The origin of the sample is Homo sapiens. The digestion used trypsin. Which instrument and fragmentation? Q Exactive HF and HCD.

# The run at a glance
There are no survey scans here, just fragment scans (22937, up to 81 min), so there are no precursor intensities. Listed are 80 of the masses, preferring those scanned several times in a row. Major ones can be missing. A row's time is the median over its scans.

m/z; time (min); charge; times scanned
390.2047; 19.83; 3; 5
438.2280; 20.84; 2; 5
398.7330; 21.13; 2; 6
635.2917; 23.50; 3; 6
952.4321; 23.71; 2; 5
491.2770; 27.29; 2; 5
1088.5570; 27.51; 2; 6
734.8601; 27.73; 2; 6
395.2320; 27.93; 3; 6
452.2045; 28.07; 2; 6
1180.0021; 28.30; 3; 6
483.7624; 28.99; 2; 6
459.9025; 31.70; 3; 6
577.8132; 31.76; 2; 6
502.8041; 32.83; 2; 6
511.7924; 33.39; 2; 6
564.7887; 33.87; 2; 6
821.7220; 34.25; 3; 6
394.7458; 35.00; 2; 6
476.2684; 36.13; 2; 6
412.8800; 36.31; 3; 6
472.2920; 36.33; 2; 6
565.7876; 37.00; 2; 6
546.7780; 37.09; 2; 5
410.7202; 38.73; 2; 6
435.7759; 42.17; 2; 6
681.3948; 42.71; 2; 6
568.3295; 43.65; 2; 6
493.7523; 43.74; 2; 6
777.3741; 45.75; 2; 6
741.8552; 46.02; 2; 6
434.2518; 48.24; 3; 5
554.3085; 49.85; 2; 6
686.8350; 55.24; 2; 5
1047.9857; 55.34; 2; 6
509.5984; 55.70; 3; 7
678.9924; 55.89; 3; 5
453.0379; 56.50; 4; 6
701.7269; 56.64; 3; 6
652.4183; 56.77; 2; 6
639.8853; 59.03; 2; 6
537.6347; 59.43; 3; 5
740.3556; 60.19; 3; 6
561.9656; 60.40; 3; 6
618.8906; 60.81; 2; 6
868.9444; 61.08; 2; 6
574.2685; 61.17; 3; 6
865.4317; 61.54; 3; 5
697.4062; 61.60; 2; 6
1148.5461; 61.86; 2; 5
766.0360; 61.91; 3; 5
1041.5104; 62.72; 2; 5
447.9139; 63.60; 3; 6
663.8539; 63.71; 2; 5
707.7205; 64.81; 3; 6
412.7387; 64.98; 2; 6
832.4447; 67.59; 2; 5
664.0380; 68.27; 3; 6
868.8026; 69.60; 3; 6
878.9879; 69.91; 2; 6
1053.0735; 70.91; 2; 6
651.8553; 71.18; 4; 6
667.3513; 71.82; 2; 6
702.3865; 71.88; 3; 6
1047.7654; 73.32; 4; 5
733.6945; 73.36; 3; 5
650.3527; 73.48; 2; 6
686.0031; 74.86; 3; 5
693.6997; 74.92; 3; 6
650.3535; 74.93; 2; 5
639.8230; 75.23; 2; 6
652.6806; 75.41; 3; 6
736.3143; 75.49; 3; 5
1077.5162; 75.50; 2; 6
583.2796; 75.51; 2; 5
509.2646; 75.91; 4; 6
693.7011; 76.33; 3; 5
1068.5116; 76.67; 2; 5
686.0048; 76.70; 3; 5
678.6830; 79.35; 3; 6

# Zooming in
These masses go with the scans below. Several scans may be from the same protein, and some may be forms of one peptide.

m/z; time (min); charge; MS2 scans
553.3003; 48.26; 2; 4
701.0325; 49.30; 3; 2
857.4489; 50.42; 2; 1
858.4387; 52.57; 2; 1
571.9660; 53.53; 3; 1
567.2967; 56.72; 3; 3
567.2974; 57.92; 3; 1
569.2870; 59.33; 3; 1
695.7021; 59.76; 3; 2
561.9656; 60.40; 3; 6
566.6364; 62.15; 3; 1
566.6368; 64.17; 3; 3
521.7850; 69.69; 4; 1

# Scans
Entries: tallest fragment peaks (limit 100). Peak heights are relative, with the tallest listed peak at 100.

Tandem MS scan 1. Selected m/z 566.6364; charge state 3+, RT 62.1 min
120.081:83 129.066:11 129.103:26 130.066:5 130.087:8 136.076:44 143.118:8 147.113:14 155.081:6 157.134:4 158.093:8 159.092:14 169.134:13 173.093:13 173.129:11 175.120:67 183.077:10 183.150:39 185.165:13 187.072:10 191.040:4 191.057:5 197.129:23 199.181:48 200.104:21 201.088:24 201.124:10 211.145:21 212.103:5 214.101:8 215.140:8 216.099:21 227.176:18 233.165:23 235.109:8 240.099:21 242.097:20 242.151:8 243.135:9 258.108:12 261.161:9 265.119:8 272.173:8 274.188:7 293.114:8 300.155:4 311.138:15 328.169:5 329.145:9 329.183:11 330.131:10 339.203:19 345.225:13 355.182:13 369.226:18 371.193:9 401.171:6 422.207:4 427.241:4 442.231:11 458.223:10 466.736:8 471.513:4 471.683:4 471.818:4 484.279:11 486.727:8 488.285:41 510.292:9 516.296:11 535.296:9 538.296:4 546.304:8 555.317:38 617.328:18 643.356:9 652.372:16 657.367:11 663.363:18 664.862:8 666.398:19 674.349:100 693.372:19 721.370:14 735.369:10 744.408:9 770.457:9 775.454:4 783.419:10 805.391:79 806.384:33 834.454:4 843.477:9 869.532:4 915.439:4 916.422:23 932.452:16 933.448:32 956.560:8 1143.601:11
Peptide candidates: {"LIEQAPIQMGEE[+14.0157]AVR": "90%"}
Protein: Telomere-associated protein RIF1 (RIF1, Q5UIP0)
Explained peaks: 158.093 y1-NH3 | 175.120 y1 | 199.181 a2 | 227.176 b2 | 274.188 y2 | 311.138 internal EQA-H2O | 329.145 internal EQA | 330.131 internal GEE[+14.0157] | 339.203 internal PIQ | 345.225 y3 | 371.193 internal IEQ | 401.171 internal GEE[+14.0157]A | 442.231 internal IEQA | 458.223 y8-H2O^2 | 484.279 b4 | 488.285 y4 | 555.317 b5 | 617.328 y5 | 652.372 b6 | 674.349 y6 | 805.391 y7 | 915.439 y8-H2O | 916.422 y8-NH3 | 933.448 y8

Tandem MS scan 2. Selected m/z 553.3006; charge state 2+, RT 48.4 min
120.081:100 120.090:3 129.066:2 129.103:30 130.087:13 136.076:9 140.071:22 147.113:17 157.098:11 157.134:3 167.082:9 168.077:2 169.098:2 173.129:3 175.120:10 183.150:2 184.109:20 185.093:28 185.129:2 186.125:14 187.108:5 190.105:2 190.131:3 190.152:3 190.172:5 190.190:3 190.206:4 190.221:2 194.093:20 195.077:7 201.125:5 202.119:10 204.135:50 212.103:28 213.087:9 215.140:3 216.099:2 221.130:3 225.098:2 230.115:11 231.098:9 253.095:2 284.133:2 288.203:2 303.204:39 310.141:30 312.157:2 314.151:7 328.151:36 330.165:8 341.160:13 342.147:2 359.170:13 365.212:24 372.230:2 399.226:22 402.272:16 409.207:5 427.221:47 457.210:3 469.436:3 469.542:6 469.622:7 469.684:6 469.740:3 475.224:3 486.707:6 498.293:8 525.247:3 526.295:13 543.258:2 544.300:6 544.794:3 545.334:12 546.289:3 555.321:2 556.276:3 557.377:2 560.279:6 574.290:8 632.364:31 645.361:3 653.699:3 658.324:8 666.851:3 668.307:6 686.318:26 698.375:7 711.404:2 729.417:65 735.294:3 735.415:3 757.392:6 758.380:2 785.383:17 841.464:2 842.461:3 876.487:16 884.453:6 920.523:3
Peptide candidates: {"QTFPSE[+14.0157]VVGK": "90%"}
Protein: Telomere-associated protein RIF1 (RIF1, Q5UIP0)
Explained peaks: 120.081 F immonium | 129.103 y1-H2O | 130.087 y1-NH3 | 147.113 y1 | 157.098 internal VG | 167.082 internal PS-H2O | 185.093 internal PS | 186.125 y2-H2O | 187.108 y2-NH3 | 202.119 a2 | 204.135 y2 | 212.103 b2-H2O | 213.087 b2-NH3 | 230.115 b2 | 231.098 internal SE[+14.0157] | 303.204 y3 | 310.141 internal PSE[+14.0157]-H2O | 312.157 internal SE[+14.0157]V-H2O | 328.151 internal PSE[+14.0157] | 330.165 internal SE[+14.0157]V | 359.170 b3-H2O | 365.212 y7^2 | 399.226 internal E[+14.0157]VVG | 402.272 y4 | 427.221 internal PSE[+14.0157]V | 457.210 b4-NH3 | 475.224 internal FPSE[+14.0157] | 543.258 b5-H2O | 544.300 precursor-H2O^2 | 545.334 y5 | 632.364 y6 | 686.318 b6-H2O | 711.404 y7-H2O | 729.417 y7 | 785.383 b7-H2O | 876.487 y8 | 884.453 b8-H2O

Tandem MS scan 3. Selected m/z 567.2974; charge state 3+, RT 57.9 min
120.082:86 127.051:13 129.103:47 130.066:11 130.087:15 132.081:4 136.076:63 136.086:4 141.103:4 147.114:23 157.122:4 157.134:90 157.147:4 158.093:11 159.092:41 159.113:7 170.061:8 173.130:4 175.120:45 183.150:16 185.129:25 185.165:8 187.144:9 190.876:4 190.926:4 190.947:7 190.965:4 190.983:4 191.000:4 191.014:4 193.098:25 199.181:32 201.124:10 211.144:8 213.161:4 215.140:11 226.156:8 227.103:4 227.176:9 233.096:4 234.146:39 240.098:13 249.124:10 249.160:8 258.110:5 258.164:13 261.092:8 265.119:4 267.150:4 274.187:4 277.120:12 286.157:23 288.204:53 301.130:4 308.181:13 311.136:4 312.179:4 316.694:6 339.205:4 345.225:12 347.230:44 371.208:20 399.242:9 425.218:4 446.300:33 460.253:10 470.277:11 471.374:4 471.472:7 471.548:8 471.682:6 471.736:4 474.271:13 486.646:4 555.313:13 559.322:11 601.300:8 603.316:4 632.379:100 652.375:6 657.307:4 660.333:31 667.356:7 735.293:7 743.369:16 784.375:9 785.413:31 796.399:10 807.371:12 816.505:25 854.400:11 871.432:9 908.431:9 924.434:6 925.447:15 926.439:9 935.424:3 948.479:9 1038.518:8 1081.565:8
Against scan 1, this peptide measures about 1.98 Da heavier. The peaks in common include that scan's b2, b5, b6, y1, y2 and y3. Shifted by that mass: that scan's y7 to 807.371, y8 to 935.424.
Peptide candidates: {"LIEQAPIQM[+15.9949]GEEAVR": "90%"}
Protein: Telomere-associated protein RIF1 (RIF1, Q5UIP0)
Explained peaks: 158.093 y1-NH3 | 175.120 y1 | 199.181 a2 | 227.176 b2 | 274.187 y2 | 345.225 y3 | 474.271 y4 | 555.313 b5 | 603.316 y5 | 652.375 b6 | 660.333 y6 | 743.369 y7-CH4SO | 807.371 y7 | 871.432 y8-CH4SO | 935.424 y8 | 1081.565 y10-CH4SO
Looks chimeric with: GYFEYIEENKYSR, charge 3, m/z 566.60; its peaks: 425.218 y3 | 667.356 y5 | 796.399 y6 | 925.447 y7

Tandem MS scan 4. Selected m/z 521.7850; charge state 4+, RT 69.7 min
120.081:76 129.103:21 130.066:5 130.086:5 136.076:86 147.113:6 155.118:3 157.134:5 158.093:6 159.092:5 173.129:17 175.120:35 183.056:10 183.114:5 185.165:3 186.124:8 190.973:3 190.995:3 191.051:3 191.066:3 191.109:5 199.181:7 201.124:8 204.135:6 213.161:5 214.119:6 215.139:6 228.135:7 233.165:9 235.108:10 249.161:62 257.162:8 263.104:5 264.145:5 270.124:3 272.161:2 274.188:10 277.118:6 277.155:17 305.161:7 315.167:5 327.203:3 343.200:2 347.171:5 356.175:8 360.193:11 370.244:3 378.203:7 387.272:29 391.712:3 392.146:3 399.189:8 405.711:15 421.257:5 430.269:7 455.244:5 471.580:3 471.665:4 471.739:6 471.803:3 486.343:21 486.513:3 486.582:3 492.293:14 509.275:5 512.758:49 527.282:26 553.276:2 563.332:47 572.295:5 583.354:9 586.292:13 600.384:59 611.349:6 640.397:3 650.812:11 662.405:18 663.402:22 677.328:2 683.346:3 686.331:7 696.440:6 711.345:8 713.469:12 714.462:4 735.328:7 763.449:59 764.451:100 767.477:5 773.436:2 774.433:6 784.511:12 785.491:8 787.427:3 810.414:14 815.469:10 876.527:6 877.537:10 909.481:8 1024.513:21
Peptide candidates: {"KGETHSAVVDFEALNVIVR": "99%"}
Protein: Telomere-associated protein RIF1 (RIF1, Q5UIP0)
Explained peaks: 120.081 F immonium | 158.093 y1-NH3 | 175.120 y1 | 186.124 b2 | 257.162 y2-NH3 | 274.188 y2 | 315.167 b3 | 327.203 internal LNV | 347.171 b7-H2O^2 | 356.175 b7^2 | 370.244 y3-NH3 | 387.272 y3 | 392.146 internal DFE | 399.189 b4-NH3 | 405.711 b8^2 | 455.244 b9^2 | 486.343 y4 | 512.758 b10^2 | 553.276 b5 | 583.354 y5-NH3 | 586.292 b11^2 | 600.384 y5 | 650.812 b12^2 | 677.328 b13-H2O^2 | 683.346 a7 | 686.331 b13^2 | 696.440 y6-NH3 | 711.345 b7 | 713.469 y6 | 767.477 y7-NH3 | 784.511 y7 | 810.414 b8 | 909.481 b9 | 1024.513 b10

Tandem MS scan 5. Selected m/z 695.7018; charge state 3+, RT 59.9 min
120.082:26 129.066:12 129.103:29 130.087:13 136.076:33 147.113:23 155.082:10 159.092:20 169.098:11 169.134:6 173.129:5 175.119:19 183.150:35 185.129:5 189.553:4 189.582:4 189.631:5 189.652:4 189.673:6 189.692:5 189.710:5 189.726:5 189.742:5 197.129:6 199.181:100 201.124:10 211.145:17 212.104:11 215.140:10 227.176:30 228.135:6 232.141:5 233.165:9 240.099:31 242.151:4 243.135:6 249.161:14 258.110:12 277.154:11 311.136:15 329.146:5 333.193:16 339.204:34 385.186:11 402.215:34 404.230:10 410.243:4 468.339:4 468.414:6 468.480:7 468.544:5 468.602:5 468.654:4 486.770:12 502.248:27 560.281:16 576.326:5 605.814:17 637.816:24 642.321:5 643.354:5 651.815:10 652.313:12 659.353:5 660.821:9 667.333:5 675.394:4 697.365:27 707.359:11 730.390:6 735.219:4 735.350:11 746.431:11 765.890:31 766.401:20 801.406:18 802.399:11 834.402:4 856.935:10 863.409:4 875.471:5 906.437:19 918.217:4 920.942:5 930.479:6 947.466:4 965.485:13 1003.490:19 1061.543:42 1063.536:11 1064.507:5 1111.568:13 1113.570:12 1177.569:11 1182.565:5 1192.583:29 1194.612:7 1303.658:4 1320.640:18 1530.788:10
Against scan 3, the neutral mass is about 385.21 Da heavier. Recurring here: that scan's b2. Moved by the same mass: scan 3's y7 to 1192.583 (y10 here), y8 to 1320.640 (y11 here).
Peptide candidates: {"LIEQAPIQMGEEAVRW[+15.9949]AK": "99%"}
Protein: Telomere-associated protein RIF1 (RIF1, Q5UIP0)
Explained peaks: 129.103 y1-H2O | 130.087 y1-NH3 | 147.113 y1 | 159.092 W immonium | 199.181 a2 | 201.124 y2-NH3 | 227.176 b2 | 311.136 internal EQA-H2O | 329.146 internal EQA | 339.204 internal PIQ | 402.215 y3-H2O | 410.243 internal QAPI | 576.326 y4 | 651.815 y11-H2O^2 | 652.313 y11-NH3^2 | 660.821 y11^2 | 675.394 y5 | 746.431 y6 | 765.890 y13^2 | 801.406 y14^2 | 856.935 y15-NH3^2 | 875.471 y7 | 920.942 y16-H2O^2 | 1061.543 y9 | 1192.583 y10 | 1320.640 y11 | 1530.788 y13

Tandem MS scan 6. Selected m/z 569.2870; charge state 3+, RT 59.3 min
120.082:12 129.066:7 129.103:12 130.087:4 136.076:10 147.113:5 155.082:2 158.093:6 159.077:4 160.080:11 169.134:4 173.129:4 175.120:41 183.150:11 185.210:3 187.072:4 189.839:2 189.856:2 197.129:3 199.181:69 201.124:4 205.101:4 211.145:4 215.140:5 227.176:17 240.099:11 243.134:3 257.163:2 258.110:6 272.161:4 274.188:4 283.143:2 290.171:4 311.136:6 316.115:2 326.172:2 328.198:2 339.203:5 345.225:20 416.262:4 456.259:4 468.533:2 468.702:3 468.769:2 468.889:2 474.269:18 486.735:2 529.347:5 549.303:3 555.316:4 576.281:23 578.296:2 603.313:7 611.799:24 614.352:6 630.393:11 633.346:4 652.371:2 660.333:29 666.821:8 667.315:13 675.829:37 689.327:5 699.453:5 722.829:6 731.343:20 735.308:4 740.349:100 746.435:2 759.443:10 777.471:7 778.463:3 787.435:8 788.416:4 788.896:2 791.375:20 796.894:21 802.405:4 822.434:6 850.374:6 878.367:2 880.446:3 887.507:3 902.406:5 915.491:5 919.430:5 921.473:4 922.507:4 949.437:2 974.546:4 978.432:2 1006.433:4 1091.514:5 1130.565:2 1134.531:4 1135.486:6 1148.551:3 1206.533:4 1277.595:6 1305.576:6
Peptide candidates: no peptide assigned

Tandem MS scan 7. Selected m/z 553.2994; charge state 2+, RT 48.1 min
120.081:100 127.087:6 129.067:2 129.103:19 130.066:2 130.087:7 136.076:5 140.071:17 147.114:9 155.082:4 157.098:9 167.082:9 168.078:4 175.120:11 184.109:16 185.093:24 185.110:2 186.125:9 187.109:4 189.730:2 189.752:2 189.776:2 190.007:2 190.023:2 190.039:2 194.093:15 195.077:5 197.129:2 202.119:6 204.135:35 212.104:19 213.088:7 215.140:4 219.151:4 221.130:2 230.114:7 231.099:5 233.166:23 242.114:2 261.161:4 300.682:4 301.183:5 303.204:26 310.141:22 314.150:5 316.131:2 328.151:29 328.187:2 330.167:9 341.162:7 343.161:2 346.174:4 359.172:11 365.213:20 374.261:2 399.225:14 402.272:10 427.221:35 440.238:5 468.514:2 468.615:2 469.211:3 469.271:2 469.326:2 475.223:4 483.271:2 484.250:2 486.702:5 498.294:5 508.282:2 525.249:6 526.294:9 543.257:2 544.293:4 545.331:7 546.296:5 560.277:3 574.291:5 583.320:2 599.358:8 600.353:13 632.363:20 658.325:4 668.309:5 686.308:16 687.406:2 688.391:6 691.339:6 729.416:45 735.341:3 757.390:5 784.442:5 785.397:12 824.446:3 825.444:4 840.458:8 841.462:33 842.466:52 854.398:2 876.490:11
Same precursor as scan 2 and at about the same time. Recurring here: that scan's y2, y3, y4, y5, y6, y7, y7^2 and y8.
Peptide candidates: {"QTFPSE[+14.0157]VVGK": "90%"}
Protein: Telomere-associated protein RIF1 (RIF1, Q5UIP0)
Explained peaks: 120.081 F immonium | 129.103 y1-H2O | 130.087 y1-NH3 | 147.114 y1 | 186.125 y2-H2O | 187.109 y2-NH3 | 202.119 a2 | 204.135 y2 | 212.104 b2-H2O | 213.088 b2-NH3 | 230.114 b2 | 303.204 y3 | 310.141 internal PSE[+14.0157]-H2O | 328.151 internal PSE[+14.0157] | 330.167 internal SE[+14.0157]V | 359.172 b3-H2O | 365.213 y7^2 | 399.225 internal E[+14.0157]VVG | 402.272 y4 | 427.221 internal PSE[+14.0157]V | 475.223 internal FPSE[+14.0157] | 543.257 b5-H2O | 544.293 precursor-H2O^2 | 545.331 y5 | 632.363 y6 | 729.416 y7 | 876.490 y8

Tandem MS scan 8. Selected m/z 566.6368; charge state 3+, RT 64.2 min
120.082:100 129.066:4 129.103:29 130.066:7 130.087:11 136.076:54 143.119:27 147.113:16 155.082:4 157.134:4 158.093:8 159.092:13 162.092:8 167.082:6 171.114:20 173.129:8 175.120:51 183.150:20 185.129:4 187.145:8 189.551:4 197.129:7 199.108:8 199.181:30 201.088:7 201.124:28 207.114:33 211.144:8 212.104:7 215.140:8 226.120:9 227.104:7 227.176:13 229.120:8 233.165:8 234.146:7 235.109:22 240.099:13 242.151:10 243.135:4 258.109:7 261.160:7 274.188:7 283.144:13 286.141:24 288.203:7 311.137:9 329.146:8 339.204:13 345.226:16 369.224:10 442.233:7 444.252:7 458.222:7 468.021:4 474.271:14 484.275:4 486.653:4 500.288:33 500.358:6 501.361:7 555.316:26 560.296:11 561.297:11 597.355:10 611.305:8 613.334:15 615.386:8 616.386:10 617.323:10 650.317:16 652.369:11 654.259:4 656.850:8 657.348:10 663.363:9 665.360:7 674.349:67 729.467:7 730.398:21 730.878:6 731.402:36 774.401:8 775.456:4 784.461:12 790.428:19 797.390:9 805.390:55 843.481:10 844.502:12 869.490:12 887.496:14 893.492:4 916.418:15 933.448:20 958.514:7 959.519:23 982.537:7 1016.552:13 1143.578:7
The same precursor as scan 1, but 2 min later. A modification may sit on another residue here, which would move the fragments between the two sites. Shared peaks include that scan's b6, y1, y2, y3, y5, y6, y7 and y8.
Peptide candidates: {"LIEQAPIQMGE[+14.0157]EAVR": "85%"}
Protein: Telomere-associated protein RIF1 (RIF1, Q5UIP0)
Explained peaks: 158.093 y1-NH3 | 175.120 y1 | 199.181 a2 | 227.176 b2 | 274.188 y2 | 311.137 internal EQA-H2O | 329.146 internal EQA | 339.204 internal PIQ | 345.226 y3 | 442.233 internal IEQA | 458.222 y8-H2O^2 | 474.271 y4 | 484.275 b4 | 555.316 b5 | 617.323 y5 | 652.369 b6 | 674.349 y6 | 805.390 y7 | 916.418 y8-NH3 | 933.448 y8 | 1143.578 y10

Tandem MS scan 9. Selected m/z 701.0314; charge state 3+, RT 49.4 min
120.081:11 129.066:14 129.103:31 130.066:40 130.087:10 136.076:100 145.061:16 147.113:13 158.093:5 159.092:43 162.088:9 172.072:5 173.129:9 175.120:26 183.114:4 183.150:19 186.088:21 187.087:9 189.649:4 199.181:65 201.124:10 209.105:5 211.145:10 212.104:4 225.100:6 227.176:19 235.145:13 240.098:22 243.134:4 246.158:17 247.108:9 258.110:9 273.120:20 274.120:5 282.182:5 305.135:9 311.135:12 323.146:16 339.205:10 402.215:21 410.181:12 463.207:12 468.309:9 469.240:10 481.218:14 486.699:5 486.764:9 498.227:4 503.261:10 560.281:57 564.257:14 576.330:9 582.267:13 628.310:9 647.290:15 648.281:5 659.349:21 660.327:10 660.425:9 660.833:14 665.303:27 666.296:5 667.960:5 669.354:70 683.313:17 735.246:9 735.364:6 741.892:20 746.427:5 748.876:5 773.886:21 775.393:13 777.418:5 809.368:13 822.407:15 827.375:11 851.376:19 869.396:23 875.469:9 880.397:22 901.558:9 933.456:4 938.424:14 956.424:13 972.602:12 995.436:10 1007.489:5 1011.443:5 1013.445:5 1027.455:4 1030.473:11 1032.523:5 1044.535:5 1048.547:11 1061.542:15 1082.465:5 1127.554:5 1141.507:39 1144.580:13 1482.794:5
Peptide candidates: {"LIEQAPIQM[+15.9949]GEEAVRW[+15.9949]AK": "35%"}
Protein: Telomere-associated protein RIF1 (RIF1, Q5UIP0), if the peptide is right
Explained peaks: 129.103 y1-H2O | 130.087 y1-NH3 | 147.113 y1 | 159.092 W immonium | 199.181 a2 | 201.124 y2-NH3 | 227.176 b2 | 402.215 y3-H2O | 576.330 y4 | 741.892 y13-CH4SO^2 | 746.427 y6 | 773.886 y13^2 | 875.469 y7 | 933.456 b16-H2O^2 | 1061.542 y9 | 1144.580 y10-CH4SO

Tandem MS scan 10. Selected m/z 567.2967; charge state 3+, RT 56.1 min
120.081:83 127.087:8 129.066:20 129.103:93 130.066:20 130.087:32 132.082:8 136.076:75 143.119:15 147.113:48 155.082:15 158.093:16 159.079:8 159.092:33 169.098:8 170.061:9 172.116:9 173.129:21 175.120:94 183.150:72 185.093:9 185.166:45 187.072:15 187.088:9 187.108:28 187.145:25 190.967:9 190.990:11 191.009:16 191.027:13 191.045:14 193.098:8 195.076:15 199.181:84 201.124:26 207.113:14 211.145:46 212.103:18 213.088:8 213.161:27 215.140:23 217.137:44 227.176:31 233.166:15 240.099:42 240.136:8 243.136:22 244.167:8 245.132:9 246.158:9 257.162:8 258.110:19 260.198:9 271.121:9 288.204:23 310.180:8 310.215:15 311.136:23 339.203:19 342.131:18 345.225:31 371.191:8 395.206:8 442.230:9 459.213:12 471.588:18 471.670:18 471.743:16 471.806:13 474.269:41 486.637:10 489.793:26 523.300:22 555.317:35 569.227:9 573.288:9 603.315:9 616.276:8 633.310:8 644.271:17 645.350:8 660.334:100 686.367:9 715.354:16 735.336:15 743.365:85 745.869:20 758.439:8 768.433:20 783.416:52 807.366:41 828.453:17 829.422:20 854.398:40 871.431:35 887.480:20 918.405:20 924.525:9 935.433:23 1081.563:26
The same precursor as scan 3, but 2 min earlier. Recurring here: that scan's b5, y1, y3, y4, y5, y6, y7 and y8.
Peptide candidates: {"LIEQAPIQM[+15.9949]GEEAVR": "99%"}
Protein: Telomere-associated protein RIF1 (RIF1, Q5UIP0)
Explained peaks: 158.093 y1-NH3 | 175.120 y1 | 199.181 a2 | 227.176 b2 | 257.162 y2-NH3 | 339.203 internal PIQ | 345.225 y3 | 371.191 internal IEQ | 442.230 internal IEQA | 459.213 y8-H2O^2 | 474.269 y4 | 555.317 b5 | 573.288 y10^2 | 603.315 y5 | 660.334 y6 | 807.366 y7 | 871.431 y8-CH4SO | 918.405 y8-NH3 | 935.433 y8 | 1081.563 y10-CH4SO
Looks chimeric with: HM[+15.9949]FHVAWVDPEDPYKGYR, charge 4, m/z 566.52; its peaks: 395.206 y3 | 523.300 y4 | 686.367 y5 | 783.416 y6

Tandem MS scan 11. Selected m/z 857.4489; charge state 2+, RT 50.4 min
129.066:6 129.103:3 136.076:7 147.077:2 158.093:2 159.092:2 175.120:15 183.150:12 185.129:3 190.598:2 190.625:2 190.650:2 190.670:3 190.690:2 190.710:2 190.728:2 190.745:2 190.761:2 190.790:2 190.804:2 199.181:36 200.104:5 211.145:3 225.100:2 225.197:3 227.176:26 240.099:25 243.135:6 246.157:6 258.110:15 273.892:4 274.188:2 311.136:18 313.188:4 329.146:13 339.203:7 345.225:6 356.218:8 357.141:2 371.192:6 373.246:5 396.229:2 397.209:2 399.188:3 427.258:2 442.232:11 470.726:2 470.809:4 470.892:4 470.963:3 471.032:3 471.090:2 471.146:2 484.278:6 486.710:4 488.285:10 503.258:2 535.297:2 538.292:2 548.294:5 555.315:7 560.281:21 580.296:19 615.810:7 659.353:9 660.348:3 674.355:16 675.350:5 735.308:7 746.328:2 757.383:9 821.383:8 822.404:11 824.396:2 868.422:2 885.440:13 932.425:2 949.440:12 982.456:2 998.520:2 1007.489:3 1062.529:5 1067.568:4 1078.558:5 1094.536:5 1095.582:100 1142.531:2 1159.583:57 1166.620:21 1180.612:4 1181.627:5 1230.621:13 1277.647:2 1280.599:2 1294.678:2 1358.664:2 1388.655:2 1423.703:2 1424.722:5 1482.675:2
Compared with scan 3, this peptide measures about 14.01 Da heavier. The peaks in common include that scan's b2, b5, y1, y2 and y3. Moved by the same mass: that scan's y4 to 488.285, y6 to 674.355, y7 to 821.383, y8 to 949.440.
Peptide candidates: {"LIEQAPIQM[+15.9949]GEE[+14.0157]AVR": "85%"}
Protein: Telomere-associated protein RIF1 (RIF1, Q5UIP0)
Explained peaks: 158.093 y1-NH3 | 175.120 y1 | 199.181 a2 | 227.176 b2 | 274.188 y2 | 311.136 internal EQA-H2O | 329.146 internal EQA | 339.203 internal PIQ | 345.225 y3 | 356.218 b3 | 371.192 internal IEQ | 442.232 internal IEQA | 484.278 b4 | 488.285 y4 | 538.292 b5-NH3 | 548.294 y10-CH4SO^2 | 555.315 b5 | 580.296 y10^2 | 615.810 y11^2 | 674.355 y6 | 757.383 y7-CH4SO | 821.383 y7 | 885.440 y8-CH4SO | 932.425 y8-NH3 | 949.440 y8 | 1062.529 y9 | 1095.582 y10-CH4SO | 1159.583 y10 | 1166.620 y11-CH4SO | 1230.621 y11 | 1294.678 y12-CH4SO | 1358.664 y12 | 1423.703 b13-NH3

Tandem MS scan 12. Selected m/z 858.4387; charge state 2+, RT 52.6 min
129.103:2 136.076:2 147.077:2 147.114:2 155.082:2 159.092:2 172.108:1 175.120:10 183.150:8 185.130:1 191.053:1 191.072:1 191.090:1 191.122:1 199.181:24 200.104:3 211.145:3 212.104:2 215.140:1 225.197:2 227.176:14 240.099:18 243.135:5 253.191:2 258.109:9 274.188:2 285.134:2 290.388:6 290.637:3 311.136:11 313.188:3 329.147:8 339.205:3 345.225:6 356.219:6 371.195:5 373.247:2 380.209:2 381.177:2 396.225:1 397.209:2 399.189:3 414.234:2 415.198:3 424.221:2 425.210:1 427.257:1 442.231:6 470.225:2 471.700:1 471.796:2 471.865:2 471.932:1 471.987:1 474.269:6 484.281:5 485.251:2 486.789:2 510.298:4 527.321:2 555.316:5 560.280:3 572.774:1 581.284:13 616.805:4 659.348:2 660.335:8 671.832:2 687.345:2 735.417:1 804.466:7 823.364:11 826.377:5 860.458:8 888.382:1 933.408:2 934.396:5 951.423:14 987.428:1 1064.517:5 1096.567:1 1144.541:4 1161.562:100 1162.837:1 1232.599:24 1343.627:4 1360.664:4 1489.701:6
Compared with scan 3, the neutral mass is about 15.99 Da heavier. The peaks in common include that scan's b2, b5, y1, y2, y3, y4 and y6. Shifted by that mass: scan 3's y7 to 823.364, y8 to 951.423.
Peptide candidates: {"LIEQAPIQM[+31.9898]GEEAVR": "90%"}
Protein: Telomere-associated protein RIF1 (RIF1, Q5UIP0)
Explained peaks: 172.108 internal QA-CO | 175.120 y1 | 183.150 internal PI-CO | 199.181 a2 | 200.104 internal QA | 211.145 internal PI | 215.140 internal IE-CO | 227.176 b2 | 240.099 internal EQ-H2O | 243.135 internal IE | 258.109 internal EQ | 274.188 y2 | 311.136 internal EQA-H2O | 329.147 internal EQA | 339.205 internal PIQ | 345.225 y3 | 356.219 b3 | 371.195 internal IEQ | 442.231 internal IEQA | 474.269 y4 | 484.281 b4 | 527.321 a5 | 555.316 b5 | 572.774 y10-NH3^2 | 581.284 y10^2 | 616.805 y11^2 | 660.335 y6 | 671.832 y12-H2O^2 | 823.364 y7 | 933.408 y8-H2O | 934.396 y8-NH3 | 951.423 y8 | 1064.517 y9 | 1144.541 y10-NH3 | 1161.562 y10 | 1232.599 y11 | 1343.627 y12-NH3 | 1360.664 y12 | 1489.701 y13

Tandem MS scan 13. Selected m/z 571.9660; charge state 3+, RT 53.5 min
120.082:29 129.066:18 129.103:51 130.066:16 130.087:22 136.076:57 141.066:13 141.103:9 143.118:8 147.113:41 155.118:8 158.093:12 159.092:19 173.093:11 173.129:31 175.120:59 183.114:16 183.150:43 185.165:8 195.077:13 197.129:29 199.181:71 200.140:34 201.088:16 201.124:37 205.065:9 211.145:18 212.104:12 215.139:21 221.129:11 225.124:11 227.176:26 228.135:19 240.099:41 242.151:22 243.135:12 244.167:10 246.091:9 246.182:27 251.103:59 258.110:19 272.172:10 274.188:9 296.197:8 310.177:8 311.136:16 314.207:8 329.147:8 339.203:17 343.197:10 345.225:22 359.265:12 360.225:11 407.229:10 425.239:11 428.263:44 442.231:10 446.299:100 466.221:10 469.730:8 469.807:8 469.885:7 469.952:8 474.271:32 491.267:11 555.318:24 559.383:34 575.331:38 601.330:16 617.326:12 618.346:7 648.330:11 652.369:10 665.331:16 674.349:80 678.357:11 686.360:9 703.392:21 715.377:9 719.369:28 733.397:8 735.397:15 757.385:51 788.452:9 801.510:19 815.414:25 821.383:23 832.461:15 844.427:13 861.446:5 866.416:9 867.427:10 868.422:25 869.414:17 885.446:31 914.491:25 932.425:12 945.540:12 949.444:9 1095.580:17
The same neutral mass as scan 11, at another charge, but 3 min later. A modification may sit on another residue here, which would move the fragments between the two sites. Shared peaks include scan 11's b2, b5, y1, y2, y3, y6, y7 and y8.
Peptide candidates: {"LIEQAPIQM[+15.9949]GE[+14.0157]EAVR": "85%"}
Protein: Telomere-associated protein RIF1 (RIF1, Q5UIP0)
Explained peaks: 158.093 y1-NH3 | 175.120 y1 | 199.181 a2 | 227.176 b2 | 274.188 y2 | 345.225 y3 | 466.221 y8-H2O^2 | 474.271 y4 | 555.318 b5 | 617.326 y5 | 652.369 b6 | 674.349 y6 | 757.385 y7-CH4SO | 821.383 y7 | 885.446 y8-CH4SO | 932.425 y8-NH3 | 949.444 y8 | 1095.580 y10-CH4SO

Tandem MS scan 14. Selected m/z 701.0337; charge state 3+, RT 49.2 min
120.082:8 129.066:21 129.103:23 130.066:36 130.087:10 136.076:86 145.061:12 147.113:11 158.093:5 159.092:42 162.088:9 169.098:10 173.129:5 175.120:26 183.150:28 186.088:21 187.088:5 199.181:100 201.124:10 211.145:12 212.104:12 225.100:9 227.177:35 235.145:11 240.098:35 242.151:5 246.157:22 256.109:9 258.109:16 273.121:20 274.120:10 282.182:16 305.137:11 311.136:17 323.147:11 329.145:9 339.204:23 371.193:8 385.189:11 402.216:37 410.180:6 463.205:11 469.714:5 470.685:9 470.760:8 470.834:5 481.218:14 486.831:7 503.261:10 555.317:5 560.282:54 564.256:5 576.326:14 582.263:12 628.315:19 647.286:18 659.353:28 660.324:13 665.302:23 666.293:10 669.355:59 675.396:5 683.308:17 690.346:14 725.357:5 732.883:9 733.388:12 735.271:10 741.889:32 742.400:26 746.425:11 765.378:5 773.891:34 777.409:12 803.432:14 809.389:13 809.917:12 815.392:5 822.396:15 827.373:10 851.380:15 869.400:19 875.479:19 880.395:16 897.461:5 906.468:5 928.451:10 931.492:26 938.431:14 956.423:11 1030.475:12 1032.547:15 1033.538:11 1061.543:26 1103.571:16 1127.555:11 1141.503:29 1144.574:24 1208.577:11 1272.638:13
Against scan 5, this peptide measures about 16.00 Da heavier. Recurring here: scan 5's b2, y1, y4, y5, y6, y7 and y9. Moved by the same mass, divided by the ion's charge: scan 5's y10 to 1208.577, y13^2 to 773.891.
Peptide candidates: {"LIEQAPIQM[+15.9949]GEEAVRW[+15.9949]AK": "70%"}
Protein: Telomere-associated protein RIF1 (RIF1, Q5UIP0), if the peptide is right
Explained peaks: 129.103 y1-H2O | 130.087 y1-NH3 | 147.113 y1 | 159.092 W immonium | 199.181 a2 | 201.124 y2-NH3 | 227.177 b2 | 282.182 internal API | 311.136 internal EQA-H2O | 329.145 internal EQA | 339.204 internal PIQ | 371.193 internal IEQ | 402.216 y3-H2O | 555.317 b5 | 576.326 y4 | 675.396 y5 | 725.357 y12^2 | 741.889 y13-CH4SO^2 | 746.425 y6 | 765.378 y13-NH3^2 | 773.891 y13^2 | 875.479 y7 | 1061.543 y9 | 1144.574 y10-CH4SO | 1208.577 y10 | 1272.638 y11-CH4SO

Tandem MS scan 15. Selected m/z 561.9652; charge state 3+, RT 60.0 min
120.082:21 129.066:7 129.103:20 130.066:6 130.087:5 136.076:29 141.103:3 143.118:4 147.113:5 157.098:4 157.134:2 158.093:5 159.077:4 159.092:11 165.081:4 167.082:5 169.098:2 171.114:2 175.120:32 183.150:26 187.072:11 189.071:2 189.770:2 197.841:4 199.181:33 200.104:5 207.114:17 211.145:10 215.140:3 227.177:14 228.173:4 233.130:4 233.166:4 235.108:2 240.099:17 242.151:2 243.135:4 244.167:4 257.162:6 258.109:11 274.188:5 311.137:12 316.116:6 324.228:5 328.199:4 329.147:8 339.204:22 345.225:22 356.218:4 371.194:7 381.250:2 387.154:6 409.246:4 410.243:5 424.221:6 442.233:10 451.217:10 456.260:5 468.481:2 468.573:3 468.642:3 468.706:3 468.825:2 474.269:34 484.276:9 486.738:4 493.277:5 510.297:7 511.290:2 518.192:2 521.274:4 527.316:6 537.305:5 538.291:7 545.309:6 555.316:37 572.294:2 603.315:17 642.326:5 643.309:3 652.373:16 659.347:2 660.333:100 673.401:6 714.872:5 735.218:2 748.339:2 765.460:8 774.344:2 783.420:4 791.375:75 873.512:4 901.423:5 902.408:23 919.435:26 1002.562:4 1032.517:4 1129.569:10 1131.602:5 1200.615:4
Against scan 1, this peptide measures about 14.01 Da lighter. The peaks in common include that scan's b2, b4, b5, b6, y1, y2 and y3. Shifted by that mass: scan 1's y4 to 474.269, y5 to 603.315, y6 to 660.333, y7 to 791.375, y8 to 919.435.
Peptide candidates: {"LIEQAPIQMGEEAVR": "99%"}
Protein: Telomere-associated protein RIF1 (RIF1, Q5UIP0)
Explained peaks: 141.103 internal AP-CO | 143.118 internal AV-CO | 158.093 y1-NH3 | 159.077 internal GE-CO | 169.098 internal AP | 171.114 internal AV | 175.120 y1 | 183.150 internal PI-CO | 187.072 internal GE | 189.071 internal MG | 199.181 a2 | 200.104 internal QA | 211.145 internal PI | 215.140 internal IE-CO | 227.177 b2 | 240.099 internal EQ-H2O | 242.151 internal IQ | 243.135 internal IE | 257.162 y2-NH3 | 258.109 internal EQ | 274.188 y2 | 311.137 internal EQA-H2O | 316.116 internal GEE | 328.199 y3-NH3 | 329.147 internal EQA | 339.204 internal PIQ | 345.225 y3 | 356.218 b3 | 371.194 internal IEQ | 387.154 internal GEEA | 410.243 internal QAPI | 442.233 internal IEQA | 451.217 y8-H2O^2 | 456.260 y4-H2O | 474.269 y4 | 484.276 b4 | 537.305 b5-H2O | 538.291 b5-NH3 | 555.316 b5 | 603.315 y5 | 642.326 y6-H2O | 643.309 y6-NH3 | 652.373 b6 | 660.333 y6 | 765.460 b7 | 774.344 y7-NH3 | 791.375 y7 | 901.423 y8-H2O | 902.408 y8-NH3 | 919.435 y8 | 1032.517 y9 | 1129.569 y10 | 1200.615 y11

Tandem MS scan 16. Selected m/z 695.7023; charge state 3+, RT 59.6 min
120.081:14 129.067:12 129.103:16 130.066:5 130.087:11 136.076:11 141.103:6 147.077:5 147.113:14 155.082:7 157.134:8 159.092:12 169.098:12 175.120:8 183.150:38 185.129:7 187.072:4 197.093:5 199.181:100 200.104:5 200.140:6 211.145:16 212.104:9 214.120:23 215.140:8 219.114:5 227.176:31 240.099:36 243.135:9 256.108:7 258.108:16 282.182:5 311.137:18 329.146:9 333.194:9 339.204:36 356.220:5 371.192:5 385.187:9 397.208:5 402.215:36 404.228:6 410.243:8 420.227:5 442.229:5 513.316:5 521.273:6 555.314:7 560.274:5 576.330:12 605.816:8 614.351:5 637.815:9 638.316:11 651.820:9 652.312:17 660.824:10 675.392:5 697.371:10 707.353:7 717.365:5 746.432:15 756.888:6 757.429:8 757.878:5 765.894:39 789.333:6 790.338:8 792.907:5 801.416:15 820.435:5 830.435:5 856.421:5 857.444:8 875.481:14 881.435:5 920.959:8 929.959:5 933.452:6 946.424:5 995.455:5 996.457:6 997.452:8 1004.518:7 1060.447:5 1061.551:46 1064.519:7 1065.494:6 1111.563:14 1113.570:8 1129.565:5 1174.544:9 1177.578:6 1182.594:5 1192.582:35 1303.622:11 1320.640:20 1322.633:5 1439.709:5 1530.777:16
Same precursor as scan 5 and at about the same time. Shared peaks include scan 5's y7, y9, y10, y11, y11^2, y13, y13^2 and y14^2.
Peptide candidates: {"LIEQAPIQMGEEAVRW[+15.9949]AK": "99%"}
Protein: Telomere-associated protein RIF1 (RIF1, Q5UIP0)
Explained peaks: 129.103 y1-H2O | 130.087 y1-NH3 | 141.103 internal AP-CO | 147.113 y1 | 159.092 W immonium | 169.098 internal AP | 187.072 internal GE | 199.181 a2 | 200.104 internal QA | 200.140 y2-H2O | 215.140 internal IE-CO | 227.176 b2 | 240.099 internal EQ-H2O | 243.135 internal IE | 258.108 internal EQ | 282.182 internal API | 311.137 internal EQA-H2O | 329.146 internal EQA | 339.204 internal PIQ | 356.220 b3 | 371.192 internal IEQ | 402.215 y3-H2O | 410.243 internal QAPI | 420.227 y3 | 442.229 internal IEQA | 555.314 b5 | 576.330 y4 | 651.820 y11-H2O^2 | 652.312 y11-NH3^2 | 660.824 y11^2 | 675.392 y5 | 717.365 y12^2 | 746.432 y6 | 756.888 y13-H2O^2 | 765.894 y13^2 | 792.907 y14-NH3^2 | 801.416 y14^2 | 875.481 y7 | 920.959 y16-H2O^2 | 929.959 y16^2 | 1004.518 y8 | 1061.551 y9 | 1192.582 y10 | 1303.622 y11-NH3 | 1320.640 y11 | 1322.633 b12-NH3 | 1530.777 y13
Looks chimeric with: LPGGNEIGM[+15.9949]VAWK, charge 2, m/z 694.36; its peaks: 211.145 b2 | 333.194 y2 | 404.228 y3 | 707.353 y6 | 820.435 y7 | 1177.578 y11

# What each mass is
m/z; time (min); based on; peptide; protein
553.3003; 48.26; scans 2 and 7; QTFPSE[+14.0157]VVGK; RIF1
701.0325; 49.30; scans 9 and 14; LIEQAPIQM[+15.9949]GEEAVRW[+15.9949]AK (uncertain); RIF1, if the peptide is right
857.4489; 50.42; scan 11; LIEQAPIQM[+15.9949]GEE[+14.0157]AVR; RIF1
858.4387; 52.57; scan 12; LIEQAPIQM[+31.9898]GEEAVR; RIF1
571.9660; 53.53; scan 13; LIEQAPIQM[+15.9949]GE[+14.0157]EAVR; RIF1
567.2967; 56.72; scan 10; LIEQAPIQM[+15.9949]GEEAVR; RIF1
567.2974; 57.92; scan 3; LIEQAPIQM[+15.9949]GEEAVR; RIF1
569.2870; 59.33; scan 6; unknown; -
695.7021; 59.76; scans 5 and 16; LIEQAPIQMGEEAVRW[+15.9949]AK; RIF1
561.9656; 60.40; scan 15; LIEQAPIQMGEEAVR; RIF1
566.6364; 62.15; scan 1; LIEQAPIQMGEE[+14.0157]AVR; RIF1
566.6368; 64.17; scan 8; LIEQAPIQMGE[+14.0157]EAVR; RIF1
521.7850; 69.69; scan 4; KGETHSAVVDFEALNVIVR; RIF1

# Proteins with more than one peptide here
- Scans 1, 2, 3, 4, 5, 7, 8, 10, 11, 12, 13, 15 and 16: 4 peptides of Telomere-associated protein RIF1 (RIF1, Q5UIP0). These scans cover residues 126-135 and 150-186 of its 2472 residues. Scans 9 and 14 may belong here too.